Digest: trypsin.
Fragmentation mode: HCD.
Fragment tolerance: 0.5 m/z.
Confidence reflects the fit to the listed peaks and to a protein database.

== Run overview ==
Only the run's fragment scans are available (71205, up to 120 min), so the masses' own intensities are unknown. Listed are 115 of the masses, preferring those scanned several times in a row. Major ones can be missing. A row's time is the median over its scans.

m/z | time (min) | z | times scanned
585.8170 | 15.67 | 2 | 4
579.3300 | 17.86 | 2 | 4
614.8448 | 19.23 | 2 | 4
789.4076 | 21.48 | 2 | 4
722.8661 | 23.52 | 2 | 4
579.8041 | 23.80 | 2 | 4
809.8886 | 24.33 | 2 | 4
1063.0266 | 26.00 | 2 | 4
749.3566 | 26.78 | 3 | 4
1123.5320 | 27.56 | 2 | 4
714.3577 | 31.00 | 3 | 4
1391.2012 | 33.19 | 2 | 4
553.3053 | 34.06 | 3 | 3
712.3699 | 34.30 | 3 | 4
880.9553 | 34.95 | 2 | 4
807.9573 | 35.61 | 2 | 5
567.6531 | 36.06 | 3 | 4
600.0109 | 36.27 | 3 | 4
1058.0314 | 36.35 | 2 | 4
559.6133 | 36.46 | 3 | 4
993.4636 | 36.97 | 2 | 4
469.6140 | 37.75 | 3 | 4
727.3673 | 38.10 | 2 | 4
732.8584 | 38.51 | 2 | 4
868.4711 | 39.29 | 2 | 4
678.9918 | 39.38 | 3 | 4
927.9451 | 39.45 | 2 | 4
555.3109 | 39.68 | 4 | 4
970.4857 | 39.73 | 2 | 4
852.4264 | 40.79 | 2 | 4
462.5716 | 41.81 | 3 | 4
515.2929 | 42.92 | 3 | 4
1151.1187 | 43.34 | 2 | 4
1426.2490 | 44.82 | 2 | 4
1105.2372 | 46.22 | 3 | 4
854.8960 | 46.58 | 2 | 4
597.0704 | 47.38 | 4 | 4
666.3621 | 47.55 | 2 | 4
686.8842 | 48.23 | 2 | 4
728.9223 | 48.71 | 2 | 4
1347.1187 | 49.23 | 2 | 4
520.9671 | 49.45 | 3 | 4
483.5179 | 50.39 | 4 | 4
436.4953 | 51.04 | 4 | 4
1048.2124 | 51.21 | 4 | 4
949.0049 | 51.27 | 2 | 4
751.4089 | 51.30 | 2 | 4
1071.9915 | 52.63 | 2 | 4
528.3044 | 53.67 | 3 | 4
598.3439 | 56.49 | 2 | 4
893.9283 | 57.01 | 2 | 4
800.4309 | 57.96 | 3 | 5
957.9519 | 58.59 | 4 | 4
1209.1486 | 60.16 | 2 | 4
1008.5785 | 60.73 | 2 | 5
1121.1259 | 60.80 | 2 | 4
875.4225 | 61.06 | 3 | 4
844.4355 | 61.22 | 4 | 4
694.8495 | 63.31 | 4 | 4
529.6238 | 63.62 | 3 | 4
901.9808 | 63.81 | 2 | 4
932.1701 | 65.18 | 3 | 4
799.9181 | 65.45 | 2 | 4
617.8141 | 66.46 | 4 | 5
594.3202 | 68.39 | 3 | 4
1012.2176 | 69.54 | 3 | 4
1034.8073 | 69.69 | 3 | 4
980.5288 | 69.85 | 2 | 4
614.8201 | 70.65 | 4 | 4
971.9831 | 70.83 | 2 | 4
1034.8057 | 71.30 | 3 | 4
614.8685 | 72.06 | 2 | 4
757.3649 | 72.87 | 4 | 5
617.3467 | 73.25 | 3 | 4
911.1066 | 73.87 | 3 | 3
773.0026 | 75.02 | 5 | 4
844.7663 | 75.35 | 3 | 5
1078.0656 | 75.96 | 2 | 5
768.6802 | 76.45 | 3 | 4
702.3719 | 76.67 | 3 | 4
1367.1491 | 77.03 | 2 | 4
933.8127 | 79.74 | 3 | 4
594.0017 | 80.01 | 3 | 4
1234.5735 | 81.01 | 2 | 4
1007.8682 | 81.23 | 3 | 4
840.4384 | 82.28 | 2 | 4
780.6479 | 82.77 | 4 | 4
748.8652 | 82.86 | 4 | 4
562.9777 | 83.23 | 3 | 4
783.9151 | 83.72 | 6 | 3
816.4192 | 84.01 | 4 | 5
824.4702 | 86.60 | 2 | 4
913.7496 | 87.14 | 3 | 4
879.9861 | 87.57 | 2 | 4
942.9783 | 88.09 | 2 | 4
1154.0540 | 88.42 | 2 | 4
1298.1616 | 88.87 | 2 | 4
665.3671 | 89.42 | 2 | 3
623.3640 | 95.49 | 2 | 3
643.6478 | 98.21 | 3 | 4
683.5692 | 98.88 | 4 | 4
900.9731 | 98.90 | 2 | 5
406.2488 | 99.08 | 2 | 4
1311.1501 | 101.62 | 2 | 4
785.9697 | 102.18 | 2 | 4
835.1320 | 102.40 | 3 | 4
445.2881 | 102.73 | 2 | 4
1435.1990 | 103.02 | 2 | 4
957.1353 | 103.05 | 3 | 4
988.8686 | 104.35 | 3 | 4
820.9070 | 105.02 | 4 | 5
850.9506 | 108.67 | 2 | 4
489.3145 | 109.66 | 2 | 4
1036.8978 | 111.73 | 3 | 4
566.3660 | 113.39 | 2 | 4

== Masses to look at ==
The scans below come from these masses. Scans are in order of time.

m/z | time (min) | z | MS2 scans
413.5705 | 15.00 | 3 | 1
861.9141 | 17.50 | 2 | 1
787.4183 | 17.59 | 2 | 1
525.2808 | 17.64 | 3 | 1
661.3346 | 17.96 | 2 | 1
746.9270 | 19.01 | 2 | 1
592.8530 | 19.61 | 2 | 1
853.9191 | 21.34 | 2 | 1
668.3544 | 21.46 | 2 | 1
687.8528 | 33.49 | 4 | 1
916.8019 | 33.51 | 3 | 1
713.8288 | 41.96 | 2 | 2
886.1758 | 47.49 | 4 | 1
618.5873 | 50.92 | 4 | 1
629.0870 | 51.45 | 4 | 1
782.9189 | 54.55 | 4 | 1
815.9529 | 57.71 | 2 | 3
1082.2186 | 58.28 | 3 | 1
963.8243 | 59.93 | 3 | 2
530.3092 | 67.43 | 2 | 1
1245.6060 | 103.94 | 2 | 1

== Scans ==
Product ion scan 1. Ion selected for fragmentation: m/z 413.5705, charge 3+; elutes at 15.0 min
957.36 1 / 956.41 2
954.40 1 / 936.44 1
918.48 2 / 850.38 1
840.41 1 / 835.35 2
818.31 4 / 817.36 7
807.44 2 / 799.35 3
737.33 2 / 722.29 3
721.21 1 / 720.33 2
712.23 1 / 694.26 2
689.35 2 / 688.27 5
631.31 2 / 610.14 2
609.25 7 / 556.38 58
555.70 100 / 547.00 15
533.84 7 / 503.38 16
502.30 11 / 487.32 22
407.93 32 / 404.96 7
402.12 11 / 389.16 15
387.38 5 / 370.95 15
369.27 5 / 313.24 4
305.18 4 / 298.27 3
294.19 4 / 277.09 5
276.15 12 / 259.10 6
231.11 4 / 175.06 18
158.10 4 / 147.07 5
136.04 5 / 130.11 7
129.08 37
Assigned peaks: y1 +R at 175.06 | y2 +T at 276.15 | y3 +I at 389.16 | y4 +L at 502.30 | y5 +E at 631.31 | y6 +G at 688.27 | y7 +E at 817.36 | y8(2+) +R at 487.32 | y9(2+) +H at 555.70 | y9(3+) at 370.95 | b6 at 737.33 | b6(2+) at 369.27 | b7 +L at 850.38 | y1-17 at 158.10 | y2-17 at 259.10 | y7-18 at 799.35 | y9-18(2+) at 547.00 | b6-17 at 720.33 | precursor-18(3+) at 407.93 | y6+i at 689.35 | y7+i at 818.31
Top candidate: KHREGELITR [99%]

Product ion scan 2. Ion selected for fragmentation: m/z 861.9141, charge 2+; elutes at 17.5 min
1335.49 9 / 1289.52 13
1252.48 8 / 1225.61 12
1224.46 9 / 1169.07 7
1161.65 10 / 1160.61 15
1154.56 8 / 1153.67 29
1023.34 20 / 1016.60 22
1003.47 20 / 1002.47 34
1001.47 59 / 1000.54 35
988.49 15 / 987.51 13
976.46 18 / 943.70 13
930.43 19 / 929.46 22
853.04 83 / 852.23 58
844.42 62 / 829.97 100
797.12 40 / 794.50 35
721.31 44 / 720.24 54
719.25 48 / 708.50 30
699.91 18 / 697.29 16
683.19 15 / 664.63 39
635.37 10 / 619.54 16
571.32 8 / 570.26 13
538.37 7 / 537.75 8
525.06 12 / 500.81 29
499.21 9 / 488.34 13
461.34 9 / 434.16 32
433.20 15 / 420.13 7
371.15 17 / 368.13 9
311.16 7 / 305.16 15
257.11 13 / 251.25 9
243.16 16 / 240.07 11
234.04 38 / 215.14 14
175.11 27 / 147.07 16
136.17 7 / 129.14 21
Assigned peaks: y1 +K at 147.07 | y2 +S at 234.04 | y3 +A at 305.16 | y4 +E at 434.16 | y10 at 1153.67 | y11 +A at 1224.46 | b2 +LE at 243.16 | b3 +Q at 371.15 | b4 +Q at 499.21 | b5 +A at 570.26 | b6 +L at 683.19 | b11 at 1289.52 | y1-18 at 129.14 | y9-17 at 1023.34 | y12-17 at 1335.49 | a2 at 215.14 | precursor-18(2+) at 853.04 | y10+i at 1154.56
Top candidate: LEQQALM[Oxidation]KESDEASK [99%]

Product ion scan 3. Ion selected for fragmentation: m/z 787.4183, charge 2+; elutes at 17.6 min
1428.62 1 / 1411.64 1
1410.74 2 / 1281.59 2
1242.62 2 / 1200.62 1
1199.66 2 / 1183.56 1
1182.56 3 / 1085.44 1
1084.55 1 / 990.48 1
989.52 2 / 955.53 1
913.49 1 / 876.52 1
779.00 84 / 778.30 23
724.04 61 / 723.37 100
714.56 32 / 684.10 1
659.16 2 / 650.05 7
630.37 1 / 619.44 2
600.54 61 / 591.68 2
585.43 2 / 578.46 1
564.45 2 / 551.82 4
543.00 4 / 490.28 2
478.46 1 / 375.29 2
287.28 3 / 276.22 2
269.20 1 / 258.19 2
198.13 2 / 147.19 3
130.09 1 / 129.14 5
Assigned peaks: y1 +K at 147.19 | y2 +E at 276.22 | y3 +V at 375.29 | y4 +D at 490.28 | y8 at 989.52 | b7 at 585.43 | b11(2+) at 543.00 | b12 +D at 1199.66 | b12(2+) at 600.54 | b13(2+) +V at 650.05 | b14(2+) +E at 714.56 | y1-18 at 129.14 | y9-18(2+) at 564.45 | y11-17 at 1242.62 | b3-18 at 198.13 | b12-17 at 1182.56 | a4 at 287.28 | precursor-18(2+) at 778.30 | y8+i at 990.48 | b12-17+i at 1183.56 | b12+i at 1200.62
Top candidate: GTGVGGRLTREDVEK [50%]; alternatively GTGVGGRITREDVEK [50%]

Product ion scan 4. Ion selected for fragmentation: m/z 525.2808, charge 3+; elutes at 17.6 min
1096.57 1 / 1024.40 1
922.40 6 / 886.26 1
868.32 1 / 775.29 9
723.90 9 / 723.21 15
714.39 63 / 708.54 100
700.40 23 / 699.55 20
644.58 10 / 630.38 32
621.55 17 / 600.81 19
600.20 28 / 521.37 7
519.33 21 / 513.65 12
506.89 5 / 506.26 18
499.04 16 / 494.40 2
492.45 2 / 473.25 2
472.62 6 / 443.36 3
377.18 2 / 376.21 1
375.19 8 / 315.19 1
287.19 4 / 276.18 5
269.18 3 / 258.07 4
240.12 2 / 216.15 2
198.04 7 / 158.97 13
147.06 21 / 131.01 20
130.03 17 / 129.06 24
Assigned peaks: y1 +K at 147.06 | y2 +E at 276.18 | y3 +V at 375.19 | y6 +RED at 775.29 | y11(2+) at 630.38 | y13(2+) +GV at 708.54 | y13(3+) at 472.62 | y14(3+) +T at 506.26 | b2 +GT at 158.97 | b4 +GV at 315.19 | b12(2+) at 600.20 | b14(2+) +VE at 714.39 | y1-18 at 129.06 | y2-18 at 258.07 | y11-18(2+) at 621.55 | y13-18(2+) at 699.55 | b3-18 at 198.04 | a2 at 131.01 | precursor-18(3+) at 519.33 | y3+i at 376.21
Top candidate: GTGVGGRLTREDVEK [50%]; alternatively GTGVGGRITREDVEK [50%]

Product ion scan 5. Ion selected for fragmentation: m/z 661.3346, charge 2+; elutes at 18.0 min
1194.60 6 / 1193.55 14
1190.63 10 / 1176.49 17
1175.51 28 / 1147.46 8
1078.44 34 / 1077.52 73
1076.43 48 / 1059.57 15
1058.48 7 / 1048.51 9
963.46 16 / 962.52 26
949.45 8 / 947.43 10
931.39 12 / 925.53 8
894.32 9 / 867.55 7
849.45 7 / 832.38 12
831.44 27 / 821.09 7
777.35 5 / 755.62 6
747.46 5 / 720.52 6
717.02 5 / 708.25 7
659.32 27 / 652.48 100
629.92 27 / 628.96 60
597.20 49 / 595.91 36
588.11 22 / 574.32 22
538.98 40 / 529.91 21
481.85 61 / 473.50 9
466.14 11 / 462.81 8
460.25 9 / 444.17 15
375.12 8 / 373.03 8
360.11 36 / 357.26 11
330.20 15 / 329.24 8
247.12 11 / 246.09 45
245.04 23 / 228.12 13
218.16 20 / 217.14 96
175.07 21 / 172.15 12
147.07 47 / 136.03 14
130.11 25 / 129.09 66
Assigned peaks: y1 +K at 147.07 | y2 +V at 246.09 | y3 +E at 375.12 | y5 +RK at 659.32 | y5(2+) at 330.20 | y7 +GD at 831.44 | y8 +M at 962.52 | y8(2+) at 481.85 | y9 +D at 1077.52 | y10 +L at 1190.63 | y10(2+) at 595.91 | b2 +ML at 245.04 | b3 +D at 360.11 | b8 at 947.43 | b9 +E at 1076.43 | b10 +V at 1175.51 | y1-18 at 129.09 | y2-18 at 228.12 | y3-18 at 357.26 | b9-18 at 1058.48 | a2 at 217.14 | b9(2+) or y9(2+) at 538.98 | precursor-18(2+) at 652.48 | y7+i at 832.38 | y8+i at 963.46 | y9+i at 1078.44 | b10+i at 1176.49
Top candidate: MLDMGDRKEVK [99%]

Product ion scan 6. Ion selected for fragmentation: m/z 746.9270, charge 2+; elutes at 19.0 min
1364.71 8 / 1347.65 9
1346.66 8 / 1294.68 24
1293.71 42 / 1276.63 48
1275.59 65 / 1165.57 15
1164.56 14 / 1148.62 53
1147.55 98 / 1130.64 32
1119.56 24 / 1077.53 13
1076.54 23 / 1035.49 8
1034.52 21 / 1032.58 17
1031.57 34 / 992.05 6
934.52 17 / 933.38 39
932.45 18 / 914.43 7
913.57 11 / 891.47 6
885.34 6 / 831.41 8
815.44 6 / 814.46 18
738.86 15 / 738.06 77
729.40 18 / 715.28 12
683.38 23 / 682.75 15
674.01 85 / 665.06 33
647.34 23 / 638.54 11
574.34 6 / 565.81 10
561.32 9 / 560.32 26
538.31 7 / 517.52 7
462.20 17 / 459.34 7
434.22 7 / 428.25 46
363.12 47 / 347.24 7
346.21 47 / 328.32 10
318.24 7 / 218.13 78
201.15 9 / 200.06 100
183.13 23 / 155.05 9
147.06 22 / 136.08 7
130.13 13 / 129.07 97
Assigned peaks: y1 +K at 147.06 | y2 +A at 218.13 | y3 +K at 346.21 | y4 +I at 459.34 | y5 +T at 560.32 | y7 +RD at 831.41 | y8 +T at 932.45 | y9 +V at 1031.57 | y10 +V at 1130.64 | y10(2+) at 565.81 | y11 +Y at 1293.71 | y11(2+) at 647.34 | b2 +AQ at 200.06 | b3 +Y at 363.12 | b4 +V at 462.20 | b8 at 933.38 | b9 +T at 1034.52 | b10 +I at 1147.55 | b10(2+) at 574.34 | b11 +K at 1275.59 | b12 +A at 1346.66 | b12(2+) at 674.01 | y1-18 at 129.07 | y7-17 at 814.46 | b2-17 at 183.13 | a4 at 434.22 | a10 at 1119.56 | b11(2+) or y11-18(2+) at 638.54 | precursor-18(2+) at 738.06 | imm(Y) at 136.08 | y7-17+i at 815.44 | b8+i at 934.52 | y9+i at 1032.58 | b9+i at 1035.49 | b10+i at 1148.62 | b11+i at 1276.63 | y11+i at 1294.68
Top candidate: AQYVVTRDTIKAK [99%]

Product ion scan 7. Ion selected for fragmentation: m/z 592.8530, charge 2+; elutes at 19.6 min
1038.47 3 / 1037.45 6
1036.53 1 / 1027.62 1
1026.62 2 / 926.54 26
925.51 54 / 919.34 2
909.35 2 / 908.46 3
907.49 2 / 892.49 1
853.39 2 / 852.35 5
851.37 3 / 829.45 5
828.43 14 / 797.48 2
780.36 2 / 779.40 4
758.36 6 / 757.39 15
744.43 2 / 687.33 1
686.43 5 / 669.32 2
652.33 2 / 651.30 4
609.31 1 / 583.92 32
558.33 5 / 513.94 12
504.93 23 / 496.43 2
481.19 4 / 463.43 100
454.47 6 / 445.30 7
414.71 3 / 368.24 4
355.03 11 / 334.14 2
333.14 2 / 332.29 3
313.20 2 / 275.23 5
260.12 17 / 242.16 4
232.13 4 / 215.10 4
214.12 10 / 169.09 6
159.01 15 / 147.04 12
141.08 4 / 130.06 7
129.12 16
Assigned peaks: y1 +K at 147.04 | y2 +K at 275.23 | y4 +GL at 445.30 | y5 +I at 558.33 | y6 +Q at 686.43 | y7 +A at 757.39 | y8 +A at 828.43 | y8(2+) at 414.71 | y9 +P at 925.51 | y9(2+) at 463.43 | y10(2+) +T at 513.94 | b2 +TG at 159.01 | b3 +T at 260.12 | y1-18 at 129.12 | y6-17 at 669.32 | y9-17 at 908.46 | y10-18(2+) at 504.93 | b2-18 at 141.08 | b3-18 at 242.16 | b6-18 at 481.19 | b9-18 at 779.40 | a3 at 232.13 | precursor-18(2+) at 583.92 | y6+i at 687.33 | y7+i at 758.36 | y8+i at 829.45 | y9-17+i at 909.35 | y9+i at 926.54
Top candidate: TGTPAAQIGLKK [99%]

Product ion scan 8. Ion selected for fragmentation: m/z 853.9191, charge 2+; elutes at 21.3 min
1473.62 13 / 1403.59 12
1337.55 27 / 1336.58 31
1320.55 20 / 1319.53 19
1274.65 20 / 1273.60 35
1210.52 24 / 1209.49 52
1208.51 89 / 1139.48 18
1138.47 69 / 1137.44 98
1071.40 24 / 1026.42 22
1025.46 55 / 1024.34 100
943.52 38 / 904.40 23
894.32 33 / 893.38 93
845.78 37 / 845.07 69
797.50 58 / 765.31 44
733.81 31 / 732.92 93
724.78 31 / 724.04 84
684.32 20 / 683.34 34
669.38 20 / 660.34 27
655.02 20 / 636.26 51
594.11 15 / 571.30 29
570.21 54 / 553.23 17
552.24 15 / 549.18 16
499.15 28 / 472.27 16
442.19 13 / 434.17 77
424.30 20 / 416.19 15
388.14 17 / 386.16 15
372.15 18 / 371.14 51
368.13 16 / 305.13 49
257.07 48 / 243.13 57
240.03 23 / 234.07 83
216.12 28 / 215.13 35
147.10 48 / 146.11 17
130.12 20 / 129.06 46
Against scan 2, this peptide measures about 15.99 Da lighter. Shared peaks include that scan's b3, b4, b5, b6, y1, y2, y3 and y4. Shifted by that mass: scan 2's b11 to 1273.60, y10 to 1137.44, y11 to 1208.51.
Assigned peaks: y1 +K at 147.10 | y2 +S at 234.07 | y3 +A at 305.13 | y4 +E at 434.17 | y5 +D at 549.18 | y6 +S at 636.26 | y7 +E at 765.31 | y8 +K at 893.38 | y9 +M at 1024.34 | y10 +L at 1137.44 | y11 +A at 1208.51 | y12 +Q at 1336.58 | y13(2+) +Q at 732.92 | y14(2+) +E at 797.50 | b2 +LE at 243.13 | b3 +Q at 371.14 | b4 +Q at 499.15 | b5 +A at 570.21 | b6 +L at 683.34 | b9 +MKE at 1071.40 | b11 +SD at 1273.60 | b13 +EA at 1473.62 | y1-18 at 129.06 | y4-18 at 416.19 | y12-17 at 1319.53 | b5-18 at 552.24 | b5-17 at 553.23 | a2 at 215.13 | precursor-18(2+) at 845.07 | b3+i at 372.15 | y8+i at 894.32 | y9+i at 1025.46 | y10+i at 1138.47 | y11+i at 1209.49 | b11+i at 1274.65 | y12-17+i at 1320.55 | y12+i at 1337.55
Top candidate: LEQQALMKESDEASK [99%]

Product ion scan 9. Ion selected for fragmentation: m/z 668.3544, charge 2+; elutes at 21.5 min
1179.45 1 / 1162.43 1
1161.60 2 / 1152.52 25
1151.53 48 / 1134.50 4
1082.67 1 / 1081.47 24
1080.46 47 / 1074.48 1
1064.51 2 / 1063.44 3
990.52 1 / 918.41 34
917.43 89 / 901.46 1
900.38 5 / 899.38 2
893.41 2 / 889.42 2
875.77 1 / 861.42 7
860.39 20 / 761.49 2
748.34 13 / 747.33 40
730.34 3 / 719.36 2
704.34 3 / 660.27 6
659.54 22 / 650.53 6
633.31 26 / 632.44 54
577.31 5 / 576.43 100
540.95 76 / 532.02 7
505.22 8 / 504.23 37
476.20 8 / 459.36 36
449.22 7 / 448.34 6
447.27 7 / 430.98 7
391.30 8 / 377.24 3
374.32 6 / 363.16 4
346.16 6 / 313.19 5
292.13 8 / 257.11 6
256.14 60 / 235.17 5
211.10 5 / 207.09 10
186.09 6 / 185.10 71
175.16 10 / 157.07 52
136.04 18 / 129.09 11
Assigned peaks: y1 +R at 175.16 | y3 +GN at 346.16 | y4 +T at 447.27 | y5 +G at 504.23 | y6 +K at 632.44 | y7 +D at 747.33 | y7(2+) at 374.32 | y8 +L at 860.39 | y9 +G at 917.43 | y9(2+) at 459.36 | y10 +Y at 1080.46 | y10(2+) at 540.95 | y11 +A at 1151.53 | y11(2+) at 576.43 | b2 +AL at 185.10 | b3 +A at 256.14 | b5 +YG at 476.20 | b7 +LD at 704.34 | b9 +KG at 889.42 | b10 +T at 990.52 | b12 +GN at 1161.60 | y7-17 at 730.34 | y9-17 at 900.38 | y10-17 at 1063.44 | y11-17 at 1134.50 | a2 at 157.07 | a4 at 391.30 | precursor-18(2+) at 659.54 | imm(Y) at 136.04 | y5+i at 505.22 | y6+i at 633.31 | y7+i at 748.34 | y9-17+i at 901.46 | y9+i at 918.41 | y10-17+i at 1064.51 | y10+i at 1081.47 | y11+i at 1152.52 | b12+i at 1162.43
Top candidate: ALAYGLDKGTGNR [99%]

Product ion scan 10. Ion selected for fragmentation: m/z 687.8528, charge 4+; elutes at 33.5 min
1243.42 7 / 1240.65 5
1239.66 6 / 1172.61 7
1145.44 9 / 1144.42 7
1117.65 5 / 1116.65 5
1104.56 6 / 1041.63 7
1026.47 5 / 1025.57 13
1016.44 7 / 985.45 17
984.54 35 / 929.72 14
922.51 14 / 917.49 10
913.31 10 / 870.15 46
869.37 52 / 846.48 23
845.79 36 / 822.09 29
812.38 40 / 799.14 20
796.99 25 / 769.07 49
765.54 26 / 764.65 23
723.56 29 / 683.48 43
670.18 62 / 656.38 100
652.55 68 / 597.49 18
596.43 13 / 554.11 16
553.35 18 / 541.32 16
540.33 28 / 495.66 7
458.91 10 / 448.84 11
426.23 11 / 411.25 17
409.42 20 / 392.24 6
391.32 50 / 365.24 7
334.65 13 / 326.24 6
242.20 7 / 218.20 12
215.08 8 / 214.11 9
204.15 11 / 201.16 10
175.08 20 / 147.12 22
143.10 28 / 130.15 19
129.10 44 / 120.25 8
Assigned peaks: y1 +R at 175.08 | y3 +HV at 411.25 | y4 +E at 540.33 | y6(2+) +IK at 391.32 | y7(2+) +D at 448.84 | y8 +E at 1025.57 | y10 +TL at 1239.66 | y11(2+) +V at 670.18 | y18(3+) at 723.56 | y20(3+) +EH at 812.38 | y21(3+) +T at 845.79 | y22(3+) +A at 869.37 | b2 +AA at 143.10 | b3 +A at 214.11 | b18(2+) at 984.54 | b5-18 at 426.23 | b15-18(2+) at 796.99 | a6 at 553.35 | b7(2+) or y5(2+) at 334.65 | y19(3+) or y13-18(2+) at 769.07 | precursor-18(4+) at 683.48 | y8+i at 1026.47 | y10+i at 1240.65
Top candidate: AAATEHSQRELDTVTLEDIKEHVR [99%]

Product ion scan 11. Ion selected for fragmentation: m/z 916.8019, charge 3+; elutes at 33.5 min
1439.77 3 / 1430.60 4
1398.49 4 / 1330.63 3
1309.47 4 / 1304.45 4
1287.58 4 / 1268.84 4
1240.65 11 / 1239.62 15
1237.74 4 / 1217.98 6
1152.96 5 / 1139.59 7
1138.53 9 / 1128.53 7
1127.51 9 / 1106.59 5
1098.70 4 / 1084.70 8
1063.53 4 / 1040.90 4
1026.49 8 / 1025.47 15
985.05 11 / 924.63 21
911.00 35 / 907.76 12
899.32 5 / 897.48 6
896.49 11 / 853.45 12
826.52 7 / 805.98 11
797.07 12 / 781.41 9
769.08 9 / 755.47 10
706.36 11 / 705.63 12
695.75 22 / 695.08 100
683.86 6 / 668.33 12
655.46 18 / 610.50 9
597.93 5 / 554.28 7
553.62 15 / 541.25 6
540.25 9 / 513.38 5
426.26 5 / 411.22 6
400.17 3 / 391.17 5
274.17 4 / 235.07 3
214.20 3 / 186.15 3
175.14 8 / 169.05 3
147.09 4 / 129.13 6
The same neutral mass as scan 10, in a different charge state and at about the same time. The peaks in common include that scan's b3, y1, y3, y4, y6(2+), y8 and y10.
Assigned peaks: y1 +R at 175.14 | y2 +V at 274.17 | y3 +H at 411.22 | y4 +E at 540.25 | y5 +K at 668.33 | y6 +I at 781.41 | y6(2+) at 391.17 | y7 +D at 896.49 | y8 +E at 1025.47 | y9 +L at 1138.53 | y10 +T at 1239.62 | y12 +TV at 1439.77 | y18(2+) at 1084.70 | y19(2+) +H at 1152.96 | b3 +AAA at 214.20 | b11(2+) at 597.93 | b12 +D at 1309.47 | b12(2+) at 655.46 | b13(2+) +T at 705.63 | b14(2+) +V at 755.47 | b15(2+) +T at 805.98 | b23(2+) at 1287.58 | b10-18 at 1063.53 | b15-18(2+) at 797.07 | b16-18(2+) at 853.45 | a3 at 186.15 | y13-18(2+) or y19(3+) at 769.08 | precursor-18(3+) at 911.00 | y7+i at 897.48 | y8+i at 1026.49 | y9+i at 1139.59 | y10+i at 1240.65
Top candidate: AAATEHSQRELDTVTLEDIKEHVR [99%]

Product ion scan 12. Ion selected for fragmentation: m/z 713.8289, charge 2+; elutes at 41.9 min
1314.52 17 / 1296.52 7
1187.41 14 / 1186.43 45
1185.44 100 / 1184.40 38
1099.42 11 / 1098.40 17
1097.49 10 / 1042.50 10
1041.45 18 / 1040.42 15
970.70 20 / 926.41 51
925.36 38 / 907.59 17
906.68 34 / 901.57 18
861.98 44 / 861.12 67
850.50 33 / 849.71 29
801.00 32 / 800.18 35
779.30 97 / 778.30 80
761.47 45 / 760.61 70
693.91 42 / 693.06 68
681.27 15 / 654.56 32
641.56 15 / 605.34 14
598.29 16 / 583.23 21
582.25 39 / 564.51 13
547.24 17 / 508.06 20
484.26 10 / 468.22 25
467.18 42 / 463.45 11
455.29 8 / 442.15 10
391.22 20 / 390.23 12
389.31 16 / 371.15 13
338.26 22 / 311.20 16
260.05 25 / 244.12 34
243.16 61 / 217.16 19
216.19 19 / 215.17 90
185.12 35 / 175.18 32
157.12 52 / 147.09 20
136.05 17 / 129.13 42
Assigned peaks: y1 +R at 175.18 | y2 +Y at 338.26 | y3 +E at 467.18 | y4 +N[Deamidated] at 582.25 | y5 +V at 681.27 | y6 +P at 778.30 | y7 +F at 925.36 | y7(2+) at 463.45 | y8 +D at 1040.42 | y9 +G at 1097.49 | y10 +S at 1184.40 | b2 +IE at 243.16 | y1-18 at 157.12 | y11-17 at 1296.52 | b5-18 at 484.26 | a2 at 215.17 | imm(Y) at 136.05
Top candidate: IESGDFPVN[Deamidated]EYR [98%]

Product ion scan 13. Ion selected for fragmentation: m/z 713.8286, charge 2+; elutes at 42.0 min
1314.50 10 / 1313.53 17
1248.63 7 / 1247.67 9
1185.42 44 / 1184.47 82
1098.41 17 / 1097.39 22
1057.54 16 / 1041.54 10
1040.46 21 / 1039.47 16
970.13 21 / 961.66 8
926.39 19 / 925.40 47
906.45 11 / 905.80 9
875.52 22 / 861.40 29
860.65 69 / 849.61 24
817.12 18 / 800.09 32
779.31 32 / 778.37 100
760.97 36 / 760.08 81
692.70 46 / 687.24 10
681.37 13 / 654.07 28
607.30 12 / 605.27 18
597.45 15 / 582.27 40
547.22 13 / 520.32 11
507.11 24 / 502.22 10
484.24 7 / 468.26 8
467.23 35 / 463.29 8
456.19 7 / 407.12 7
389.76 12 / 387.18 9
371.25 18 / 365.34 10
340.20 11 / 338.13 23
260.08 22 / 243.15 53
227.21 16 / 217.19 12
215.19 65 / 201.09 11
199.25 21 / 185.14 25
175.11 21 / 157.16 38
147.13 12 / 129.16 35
Same precursor as scan 12 and at about the same time. Recurring here: that scan's y4, y5, y6, y7, y7(2+), y8, y9 and y10.
Assigned peaks: y1 +R at 175.11 | y2 +Y at 338.13 | y3 +E at 467.23 | y4 +N[Deamidated] at 582.27 | y5 +V at 681.37 | y6 +P at 778.37 | y6(2+) at 389.76 | y7 +F at 925.40 | y7(2+) at 463.29 | y8 +D at 1040.46 | y9 +G at 1097.39 | y10 +S at 1184.47 | y11 +E at 1313.53 | b2 +IE at 243.15 | b4 +SG at 387.18 | b5 +D at 502.22 | y1-18 at 157.16 | b5-18 at 484.24 | a2 at 215.19 | y3+i at 468.26 | y6+i at 779.31 | y7+i at 926.39 | y8+i at 1041.54 | y9+i at 1098.41 | y10+i at 1185.42 | y11+i at 1314.50
Top candidate: IESGDFPVN[Deamidated]EYR [98%]

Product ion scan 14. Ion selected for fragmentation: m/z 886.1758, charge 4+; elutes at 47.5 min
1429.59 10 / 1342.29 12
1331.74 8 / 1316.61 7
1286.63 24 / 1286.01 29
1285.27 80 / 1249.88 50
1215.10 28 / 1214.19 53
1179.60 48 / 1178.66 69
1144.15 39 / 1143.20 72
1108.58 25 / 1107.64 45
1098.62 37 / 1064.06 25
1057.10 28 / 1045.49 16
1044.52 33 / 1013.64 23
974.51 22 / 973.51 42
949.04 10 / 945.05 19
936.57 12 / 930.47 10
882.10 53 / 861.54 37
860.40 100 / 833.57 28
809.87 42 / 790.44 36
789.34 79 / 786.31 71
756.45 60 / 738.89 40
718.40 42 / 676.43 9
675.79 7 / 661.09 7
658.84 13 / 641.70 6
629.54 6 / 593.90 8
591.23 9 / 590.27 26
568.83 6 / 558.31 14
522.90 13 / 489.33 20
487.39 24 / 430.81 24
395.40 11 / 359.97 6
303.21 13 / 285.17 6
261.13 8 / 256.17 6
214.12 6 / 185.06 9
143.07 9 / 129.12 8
Assigned peaks: y2 +RK at 303.21 | y4 +GE at 489.33 | y5 +T at 590.27 | y6 +Q at 718.40 | y6(2+) at 359.97 | y7 +A at 789.34 | y7(2+) at 395.40 | y8 +A at 860.40 | y8(2+) at 430.81 | y9 +L at 973.51 | y9(2+) at 487.39 | y10 +A at 1044.52 | y10(2+) at 522.90 | y11(2+) +A at 558.31 | y12(2+) +A at 593.90 | y13(2+) +A at 629.54 | y19(2+) at 945.05 | y20(2+) +H at 1013.64 | y21(2+) +S at 1057.10 | b2 +ME at 261.13 | b11 at 1316.61 | b11(2+) at 658.84 | b12 +L at 1429.59 | b16(2+) at 949.04 | b18(2+) +DD at 1064.06 | b19(2+) +S at 1107.64 | b19(3+) at 738.89 | b20(2+) +A at 1143.20 | b21(2+) +A at 1178.66 | b21(3+) at 786.31 | b22(2+) +A at 1214.19 | b22(3+) at 809.87 | b23(2+) +A at 1249.88 | b23(3+) at 833.57 | b24(2+) +A at 1285.27 | y1-18 at 129.12 | y2-18 at 285.17 | b19-18(2+) or y11-17 at 1098.62 | y5+i at 591.23 | y7+i at 790.44 | y8+i at 861.54 | y9+i at 974.51 | y10+i at 1045.49
Top candidate: MEAERLAQMQQLSHQDDDSAAAAALAAQTGERK [99%]

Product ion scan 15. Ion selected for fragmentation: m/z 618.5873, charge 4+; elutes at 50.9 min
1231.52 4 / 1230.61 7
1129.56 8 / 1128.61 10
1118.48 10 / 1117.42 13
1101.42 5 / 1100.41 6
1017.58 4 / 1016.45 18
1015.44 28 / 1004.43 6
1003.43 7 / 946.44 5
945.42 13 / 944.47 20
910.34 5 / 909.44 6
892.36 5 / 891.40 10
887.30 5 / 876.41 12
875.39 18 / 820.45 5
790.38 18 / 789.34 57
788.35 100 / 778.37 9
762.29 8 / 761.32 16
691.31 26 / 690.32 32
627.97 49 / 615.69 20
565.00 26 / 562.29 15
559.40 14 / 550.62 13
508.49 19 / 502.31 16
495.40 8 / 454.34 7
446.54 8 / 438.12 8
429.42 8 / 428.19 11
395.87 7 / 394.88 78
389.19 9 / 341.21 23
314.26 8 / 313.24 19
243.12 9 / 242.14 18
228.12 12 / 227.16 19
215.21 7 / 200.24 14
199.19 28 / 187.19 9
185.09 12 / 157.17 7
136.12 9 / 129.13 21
Assigned peaks: y5 at 562.29 | y6 +E at 691.31 | y7 +P at 788.35 | y7(2+) at 394.88 | y8 +V at 887.30 | y9 +G at 944.47 | y10 +A at 1015.44 | y10(2+) at 508.49 | y11 +I at 1128.61 | y11(2+) at 565.00 | y18(3+) at 627.97 | b6 at 690.32 | b7 +A at 761.32 | b8 +N at 875.39 | b8(2+) at 438.12 | b9 +Q at 1003.43 | b9(2+) at 502.31 | b10 +N at 1117.42 | b10(2+) at 559.40 | b11 +L at 1230.61 | b11(2+) at 615.69 | y1-18 at 129.13 | b10-17 at 1100.41 | y17(2+) or b17(2+) at 891.40 | b7+i at 762.29 | y7+i at 789.34 | b8+i at 876.41 | y9+i at 945.42 | y10+i at 1016.45 | b10-17+i at 1101.42 | b10+i at 1118.48 | y11+i at 1129.56 | b11+i at 1231.52
Top candidate: GDFRITANQNLIIAGVPESEKAK [99%]

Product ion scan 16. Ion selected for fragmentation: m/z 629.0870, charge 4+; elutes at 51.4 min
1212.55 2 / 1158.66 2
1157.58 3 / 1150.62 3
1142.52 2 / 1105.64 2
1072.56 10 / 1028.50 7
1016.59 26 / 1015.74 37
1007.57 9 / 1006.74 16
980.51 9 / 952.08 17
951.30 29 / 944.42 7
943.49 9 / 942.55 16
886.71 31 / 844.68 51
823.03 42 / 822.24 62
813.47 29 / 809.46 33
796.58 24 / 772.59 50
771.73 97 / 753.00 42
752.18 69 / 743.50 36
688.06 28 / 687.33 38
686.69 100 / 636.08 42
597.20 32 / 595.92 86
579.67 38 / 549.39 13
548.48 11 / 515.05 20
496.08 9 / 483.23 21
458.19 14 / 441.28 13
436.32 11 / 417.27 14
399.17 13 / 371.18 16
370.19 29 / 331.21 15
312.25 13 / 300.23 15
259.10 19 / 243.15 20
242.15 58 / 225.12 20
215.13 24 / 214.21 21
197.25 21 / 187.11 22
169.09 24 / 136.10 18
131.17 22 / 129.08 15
Assigned peaks: y2 +RR at 331.21 | y10(2+) at 636.08 | y11(2+) +T at 686.69 | y12(2+) +L at 743.50 | y12(3+) at 496.08 | y13(2+) +G at 771.73 | y14(2+) +T at 822.24 | y15(2+) +E at 886.71 | y16(2+) +E at 951.30 | y17(2+) +E at 1015.74 | y18(2+) +I at 1072.56 | b2 +LQ at 242.15 | b3 +Q at 370.19 | b4 +I at 483.23 | b9 at 1028.50 | y14-18(2+) at 813.47 | y16-18(2+) at 942.55 | b2-17 at 225.12 | a2 at 214.21
Top candidate: LQQIEEETGLTIEQVKDIN[Deamidated]RR [70%]; alternatively LQQIEEETGLTIEQ[Deamidated]VKDINRR [25%]

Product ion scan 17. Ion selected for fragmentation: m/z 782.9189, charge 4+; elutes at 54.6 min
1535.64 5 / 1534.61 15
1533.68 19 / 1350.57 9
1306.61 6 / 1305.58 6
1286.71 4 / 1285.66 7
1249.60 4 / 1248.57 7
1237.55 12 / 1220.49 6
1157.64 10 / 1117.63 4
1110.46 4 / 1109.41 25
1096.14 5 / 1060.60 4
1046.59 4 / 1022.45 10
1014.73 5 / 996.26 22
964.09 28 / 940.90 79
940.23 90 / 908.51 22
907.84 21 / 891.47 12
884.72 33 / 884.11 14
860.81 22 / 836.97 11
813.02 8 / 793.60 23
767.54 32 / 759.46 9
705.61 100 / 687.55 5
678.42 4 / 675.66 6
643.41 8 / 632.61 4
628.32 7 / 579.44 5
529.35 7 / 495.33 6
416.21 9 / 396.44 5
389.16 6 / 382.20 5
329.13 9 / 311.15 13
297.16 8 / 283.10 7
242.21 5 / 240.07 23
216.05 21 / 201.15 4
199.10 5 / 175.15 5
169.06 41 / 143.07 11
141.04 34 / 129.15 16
Assigned peaks: y1 +R at 175.15 | y4 +GLA at 416.21 | y5 +I at 529.35 | y6 +V at 628.32 | y7 +M at 759.46 | y11 at 1248.57 | y12 +G at 1305.58 | y14 +PM at 1533.68 | y14(2+) at 767.54 | y19(2+) at 1014.73 | y23(3+) at 813.02 | y24(3+) +A at 836.97 | y25(3+) +A at 860.81 | y26(3+) +A at 884.11 | y27(3+) +A at 907.84 | y28(3+) +P at 940.23 | y29(3+) +A at 964.09 | y30(3+) +P at 996.26 | b2 +AA at 143.07 | b3 +P at 240.07 | b4 +A at 311.15 | b21(2+) at 940.90 | b23(2+) +PN at 1046.59 | a4 at 283.10 | y11+i at 1249.60 | y12+i at 1306.61 | y14+i at 1534.61
Top candidate: AAPAPAAAAPK[Acetyl]AAPTPAKPMGPNDYMVIGLAR [35%]; alternatively AAPAPAAAAPKAAPTPAK[Acetyl]PMGPNDYMVIGLAR [35%]

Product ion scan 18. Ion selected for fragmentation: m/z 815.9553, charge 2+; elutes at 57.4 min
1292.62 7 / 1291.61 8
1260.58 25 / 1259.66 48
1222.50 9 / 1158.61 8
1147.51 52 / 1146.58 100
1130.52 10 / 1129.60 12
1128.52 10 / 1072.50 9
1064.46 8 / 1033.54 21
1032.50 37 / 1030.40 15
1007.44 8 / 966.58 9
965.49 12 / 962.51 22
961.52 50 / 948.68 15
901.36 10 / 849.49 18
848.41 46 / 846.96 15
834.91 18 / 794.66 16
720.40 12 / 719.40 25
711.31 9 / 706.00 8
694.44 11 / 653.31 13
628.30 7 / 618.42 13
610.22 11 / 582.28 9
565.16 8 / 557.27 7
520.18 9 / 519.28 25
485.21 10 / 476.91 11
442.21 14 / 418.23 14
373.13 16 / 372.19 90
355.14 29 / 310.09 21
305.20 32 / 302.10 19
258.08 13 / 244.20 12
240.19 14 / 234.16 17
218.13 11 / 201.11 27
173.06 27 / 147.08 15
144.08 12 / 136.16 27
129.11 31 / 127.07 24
Assigned peaks: y1 +K at 147.08 | y2 +S at 234.16 | y3 +A at 305.20 | y4 +I at 418.23 | y5 +T at 519.28 | y6 +V at 618.42 | y7 +T at 719.40 | y8 +E at 848.41 | y9 +L at 961.52 | y10 +A at 1032.50 | y11 +N at 1146.58 | y12 +I at 1259.66 | b2 +AE at 201.11 | b3 +K[Carbamyl] at 372.19 | b4 +I at 485.21 | b10(2+) at 557.27 | y1-18 at 129.11 | y11-17 at 1129.60 | b3-17 at 355.14 | b5-17 at 582.28 | b6-17 at 653.31 | a2 at 173.06 | b3+i at 373.13 | y5+i at 520.18 | y7+i at 720.40 | y8+i at 849.49 | y9+i at 962.51 | y10+i at 1033.54 | y11-17+i at 1130.52 | y11+i at 1147.51 | y12+i at 1260.58
Top candidate: AEK[Carbamyl]INALETVTIASK [85%]

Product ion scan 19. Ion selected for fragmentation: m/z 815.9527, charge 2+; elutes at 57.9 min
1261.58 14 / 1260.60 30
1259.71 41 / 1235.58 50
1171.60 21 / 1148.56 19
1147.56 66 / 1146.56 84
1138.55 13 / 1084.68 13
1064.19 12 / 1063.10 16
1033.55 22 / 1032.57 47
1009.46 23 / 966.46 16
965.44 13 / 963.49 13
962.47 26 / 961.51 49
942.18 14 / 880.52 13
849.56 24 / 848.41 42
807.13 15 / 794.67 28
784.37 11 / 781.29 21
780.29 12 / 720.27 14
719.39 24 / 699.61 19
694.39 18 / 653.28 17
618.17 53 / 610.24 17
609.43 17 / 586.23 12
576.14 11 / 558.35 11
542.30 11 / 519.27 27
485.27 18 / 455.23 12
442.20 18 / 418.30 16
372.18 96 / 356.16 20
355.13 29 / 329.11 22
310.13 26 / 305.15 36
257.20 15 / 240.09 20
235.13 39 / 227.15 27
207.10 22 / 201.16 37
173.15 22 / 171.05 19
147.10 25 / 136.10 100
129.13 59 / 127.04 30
Same precursor as scan 18. The peaks in common include scan 18's y5, y6, y7, y8, y9, y10, y11 and y12.
Assigned peaks: y1 +K at 147.10 | y3 +AS at 305.15 | y4 +I at 418.30 | y5 +T at 519.27 | y6 +V at 618.17 | y7 +T at 719.39 | y8 +E at 848.41 | y9 +L at 961.51 | y10 +A at 1032.57 | y11 +N at 1146.56 | y12 +I at 1259.71 | b2 +AE at 201.16 | b3 +K[Carbamyl] at 372.18 | b4 +I at 485.27 | y1-18 at 129.13 | b3-17 at 355.13 | b6-17 at 653.28 | a2 at 173.15 | precursor-18(2+) at 807.13 | y7+i at 720.27 | y8+i at 849.56 | y9+i at 962.47 | y10+i at 1033.55 | y11+i at 1147.56 | y12+i at 1260.60
Top candidate: AEK[Carbamyl]INALETVTIASK [90%]

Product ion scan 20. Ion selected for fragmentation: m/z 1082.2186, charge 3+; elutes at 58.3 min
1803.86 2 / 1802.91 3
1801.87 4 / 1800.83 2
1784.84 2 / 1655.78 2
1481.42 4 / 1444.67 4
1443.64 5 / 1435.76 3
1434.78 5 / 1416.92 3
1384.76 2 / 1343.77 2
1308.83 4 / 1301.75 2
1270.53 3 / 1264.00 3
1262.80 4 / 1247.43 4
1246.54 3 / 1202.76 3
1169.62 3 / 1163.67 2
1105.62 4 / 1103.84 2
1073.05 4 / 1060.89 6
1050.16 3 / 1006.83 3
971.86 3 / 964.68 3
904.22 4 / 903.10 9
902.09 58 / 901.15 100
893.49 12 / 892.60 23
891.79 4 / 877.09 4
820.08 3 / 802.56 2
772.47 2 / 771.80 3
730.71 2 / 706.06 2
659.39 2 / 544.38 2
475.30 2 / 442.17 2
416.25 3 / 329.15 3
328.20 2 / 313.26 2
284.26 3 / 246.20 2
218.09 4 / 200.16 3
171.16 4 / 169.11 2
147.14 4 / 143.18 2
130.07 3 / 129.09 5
Assigned peaks: y1 +K at 147.14 | y2 +V at 246.20 | y4 +GI at 416.25 | y5 +K at 544.38 | y7 +EV at 772.47 | y10 +EGM[Oxidation] at 1105.62 | y23(2+) at 1308.83 | y25(2+) +SE at 1416.92 | y26(2+) +E at 1481.42 | b2 +AV at 171.16 | b3 +I at 284.26 | b9 at 901.15 | b14(2+) at 771.80 | b15 +L at 1655.78 | b16 +E at 1784.84 | b16(2+) at 892.60 | y1-18 at 129.09 | b11-17 at 1169.62 | a2 at 143.18 | b9+i at 902.09
Top candidate: AVIESENSAERDQLLENLQEGM[Oxidation]EVKGIVK [99%]

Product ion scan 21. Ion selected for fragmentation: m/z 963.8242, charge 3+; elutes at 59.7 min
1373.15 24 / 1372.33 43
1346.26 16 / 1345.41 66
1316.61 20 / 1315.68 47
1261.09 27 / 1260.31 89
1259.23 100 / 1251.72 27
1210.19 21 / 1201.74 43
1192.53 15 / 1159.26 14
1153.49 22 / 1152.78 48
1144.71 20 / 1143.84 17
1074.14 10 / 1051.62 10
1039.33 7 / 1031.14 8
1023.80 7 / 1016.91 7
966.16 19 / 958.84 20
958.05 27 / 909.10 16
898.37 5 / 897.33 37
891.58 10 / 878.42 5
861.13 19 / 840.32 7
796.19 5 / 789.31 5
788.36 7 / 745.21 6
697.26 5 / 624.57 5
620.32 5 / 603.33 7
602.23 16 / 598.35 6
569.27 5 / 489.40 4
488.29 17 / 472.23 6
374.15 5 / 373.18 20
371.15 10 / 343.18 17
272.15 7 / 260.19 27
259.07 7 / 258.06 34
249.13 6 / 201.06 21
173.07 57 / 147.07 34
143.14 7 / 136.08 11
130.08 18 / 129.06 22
Assigned peaks: y1 +K at 147.07 | y2 +L at 260.19 | y3 +I at 373.18 | y4 +D at 488.29 | y5 +N at 602.23 | y14(2+) at 861.13 | y19(2+) at 1152.78 | y22(3+) +ITN at 878.42 | y23(2+) +G at 1345.41 | y23(3+) at 897.33 | b2 +SL at 201.06 | b3 +G at 258.06 | b4 +I at 371.15 | b5 +T at 472.23 | b18(2+) at 1051.62 | b20(2+) +AN[Deamidated] at 1144.71 | b21(2+) +N at 1201.74 | b22(2+) +D at 1259.23 | b23(2+) +I at 1315.68 | b24(2+) +L at 1372.33 | y1-18 at 129.06 | y16-18(2+) at 966.16 | b6-17 at 569.27 | b21-18(2+) at 1192.53 | a2 at 173.07 | a4 at 343.18 | precursor-18(3+) at 958.05 | imm(Y) at 136.08 | y3+i at 374.15 | y4+i at 489.40 | y5+i at 603.33
Top candidate: SLGITNPEEIDRYSLRQEAN[Deamidated]NDILK [60%]; alternatively SLGITNPEEIDRYSLRQEANN[Deamidated]DILK [30%]; alternatively SLGITNPEEIDRYSLRQ[Deamidated]EANNDILK [5%]

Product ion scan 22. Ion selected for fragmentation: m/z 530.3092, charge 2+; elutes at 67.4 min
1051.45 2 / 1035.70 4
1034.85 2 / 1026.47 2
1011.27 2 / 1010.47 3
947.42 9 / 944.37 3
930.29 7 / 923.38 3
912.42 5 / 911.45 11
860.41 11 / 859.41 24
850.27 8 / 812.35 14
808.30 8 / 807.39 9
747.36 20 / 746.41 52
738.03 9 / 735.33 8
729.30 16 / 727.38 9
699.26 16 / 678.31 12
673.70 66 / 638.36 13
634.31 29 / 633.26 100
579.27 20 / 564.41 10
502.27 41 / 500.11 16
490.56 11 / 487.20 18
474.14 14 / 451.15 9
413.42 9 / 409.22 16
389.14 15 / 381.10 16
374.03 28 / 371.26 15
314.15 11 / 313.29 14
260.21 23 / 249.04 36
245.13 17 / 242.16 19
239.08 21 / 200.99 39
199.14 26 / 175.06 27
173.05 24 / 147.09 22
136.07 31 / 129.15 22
Assigned peaks: y1 +K at 147.09 | y2 +I at 260.21 | y3 +E at 389.14 | y4 +L at 502.27 | y5 +M at 633.26 | y6 +I at 746.41 | y7 +L at 859.41 | b2 +EA at 200.99 | b3 +L at 314.15 | y1-18 at 129.15 | y2-18 at 242.16 | y3-18 at 371.26 | b4-18 at 409.22 | a2 at 173.05 | y5+i at 634.31 | y6+i at 747.36 | y7+i at 860.41
Top candidate: EALIMLEIK [99%]

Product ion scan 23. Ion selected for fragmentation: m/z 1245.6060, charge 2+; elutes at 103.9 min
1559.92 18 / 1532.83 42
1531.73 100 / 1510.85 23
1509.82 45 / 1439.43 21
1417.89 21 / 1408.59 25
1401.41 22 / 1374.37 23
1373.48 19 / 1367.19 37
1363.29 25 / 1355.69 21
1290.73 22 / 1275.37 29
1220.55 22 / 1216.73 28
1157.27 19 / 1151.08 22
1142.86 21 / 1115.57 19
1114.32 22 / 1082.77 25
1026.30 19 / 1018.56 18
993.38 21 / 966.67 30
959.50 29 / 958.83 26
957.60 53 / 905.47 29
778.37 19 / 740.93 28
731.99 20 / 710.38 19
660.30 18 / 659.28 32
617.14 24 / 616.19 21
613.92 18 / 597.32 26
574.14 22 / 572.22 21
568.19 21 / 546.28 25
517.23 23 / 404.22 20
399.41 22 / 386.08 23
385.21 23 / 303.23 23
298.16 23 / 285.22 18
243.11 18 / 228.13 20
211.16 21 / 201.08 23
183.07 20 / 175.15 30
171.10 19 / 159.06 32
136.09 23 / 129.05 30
Assigned peaks: y1 +R at 175.15 | y2 +Q at 303.23 | y4 +GW at 546.28 | y7 +FVL at 905.47 | y10 +AED at 1220.55 | y13 +PLT at 1531.73 | b4 at 386.08 | b5 +W at 572.22 | b9 at 959.50 | y2-18 at 285.22 | b6 or y5 at 659.28 | imm(W) at 159.06 | y13+i at 1532.83
Top candidate: SGLQWSDGQPLTAEDFVLGWQR [90%]

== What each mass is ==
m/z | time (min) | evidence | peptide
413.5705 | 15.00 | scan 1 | KHREGELITR
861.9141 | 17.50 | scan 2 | LEQQALM[Oxidation]KESDEASK
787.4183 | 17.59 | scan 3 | GTGVGGRLTREDVEK (I or L uncertain)
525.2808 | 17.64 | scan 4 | GTGVGGRLTREDVEK (I or L uncertain)
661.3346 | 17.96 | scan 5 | MLDMGDRKEVK
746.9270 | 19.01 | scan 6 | AQYVVTRDTIKAK
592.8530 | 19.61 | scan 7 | TGTPAAQIGLKK
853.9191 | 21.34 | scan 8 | LEQQALMKESDEASK
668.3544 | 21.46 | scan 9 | ALAYGLDKGTGNR
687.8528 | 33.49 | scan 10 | AAATEHSQRELDTVTLEDIKEHVR
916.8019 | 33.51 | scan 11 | AAATEHSQRELDTVTLEDIKEHVR
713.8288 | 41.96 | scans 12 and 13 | IESGDFPVN[Deamidated]EYR
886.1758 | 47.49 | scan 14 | MEAERLAQMQQLSHQDDDSAAAAALAAQTGERK
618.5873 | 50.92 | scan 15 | GDFRITANQNLIIAGVPESEKAK
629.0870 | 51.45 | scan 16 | LQQIEEETGLTIEQVKDIN[Deamidated]RR (site uncertain)
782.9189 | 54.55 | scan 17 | AAPAPAAAAPK[Acetyl]AAPTPAKPMGPNDYMVIGLAR (only a guess)
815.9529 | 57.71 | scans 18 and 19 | AEK[Carbamyl]INALETVTIASK
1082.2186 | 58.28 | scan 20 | AVIESENSAERDQLLENLQEGM[Oxidation]EVKGIVK
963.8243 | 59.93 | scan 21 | SLGITNPEEIDRYSLRQEAN[Deamidated]NDILK (site uncertain)
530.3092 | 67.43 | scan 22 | EALIMLEIK
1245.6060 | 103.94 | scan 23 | SGLQWSDGQPLTAEDFVLGWQR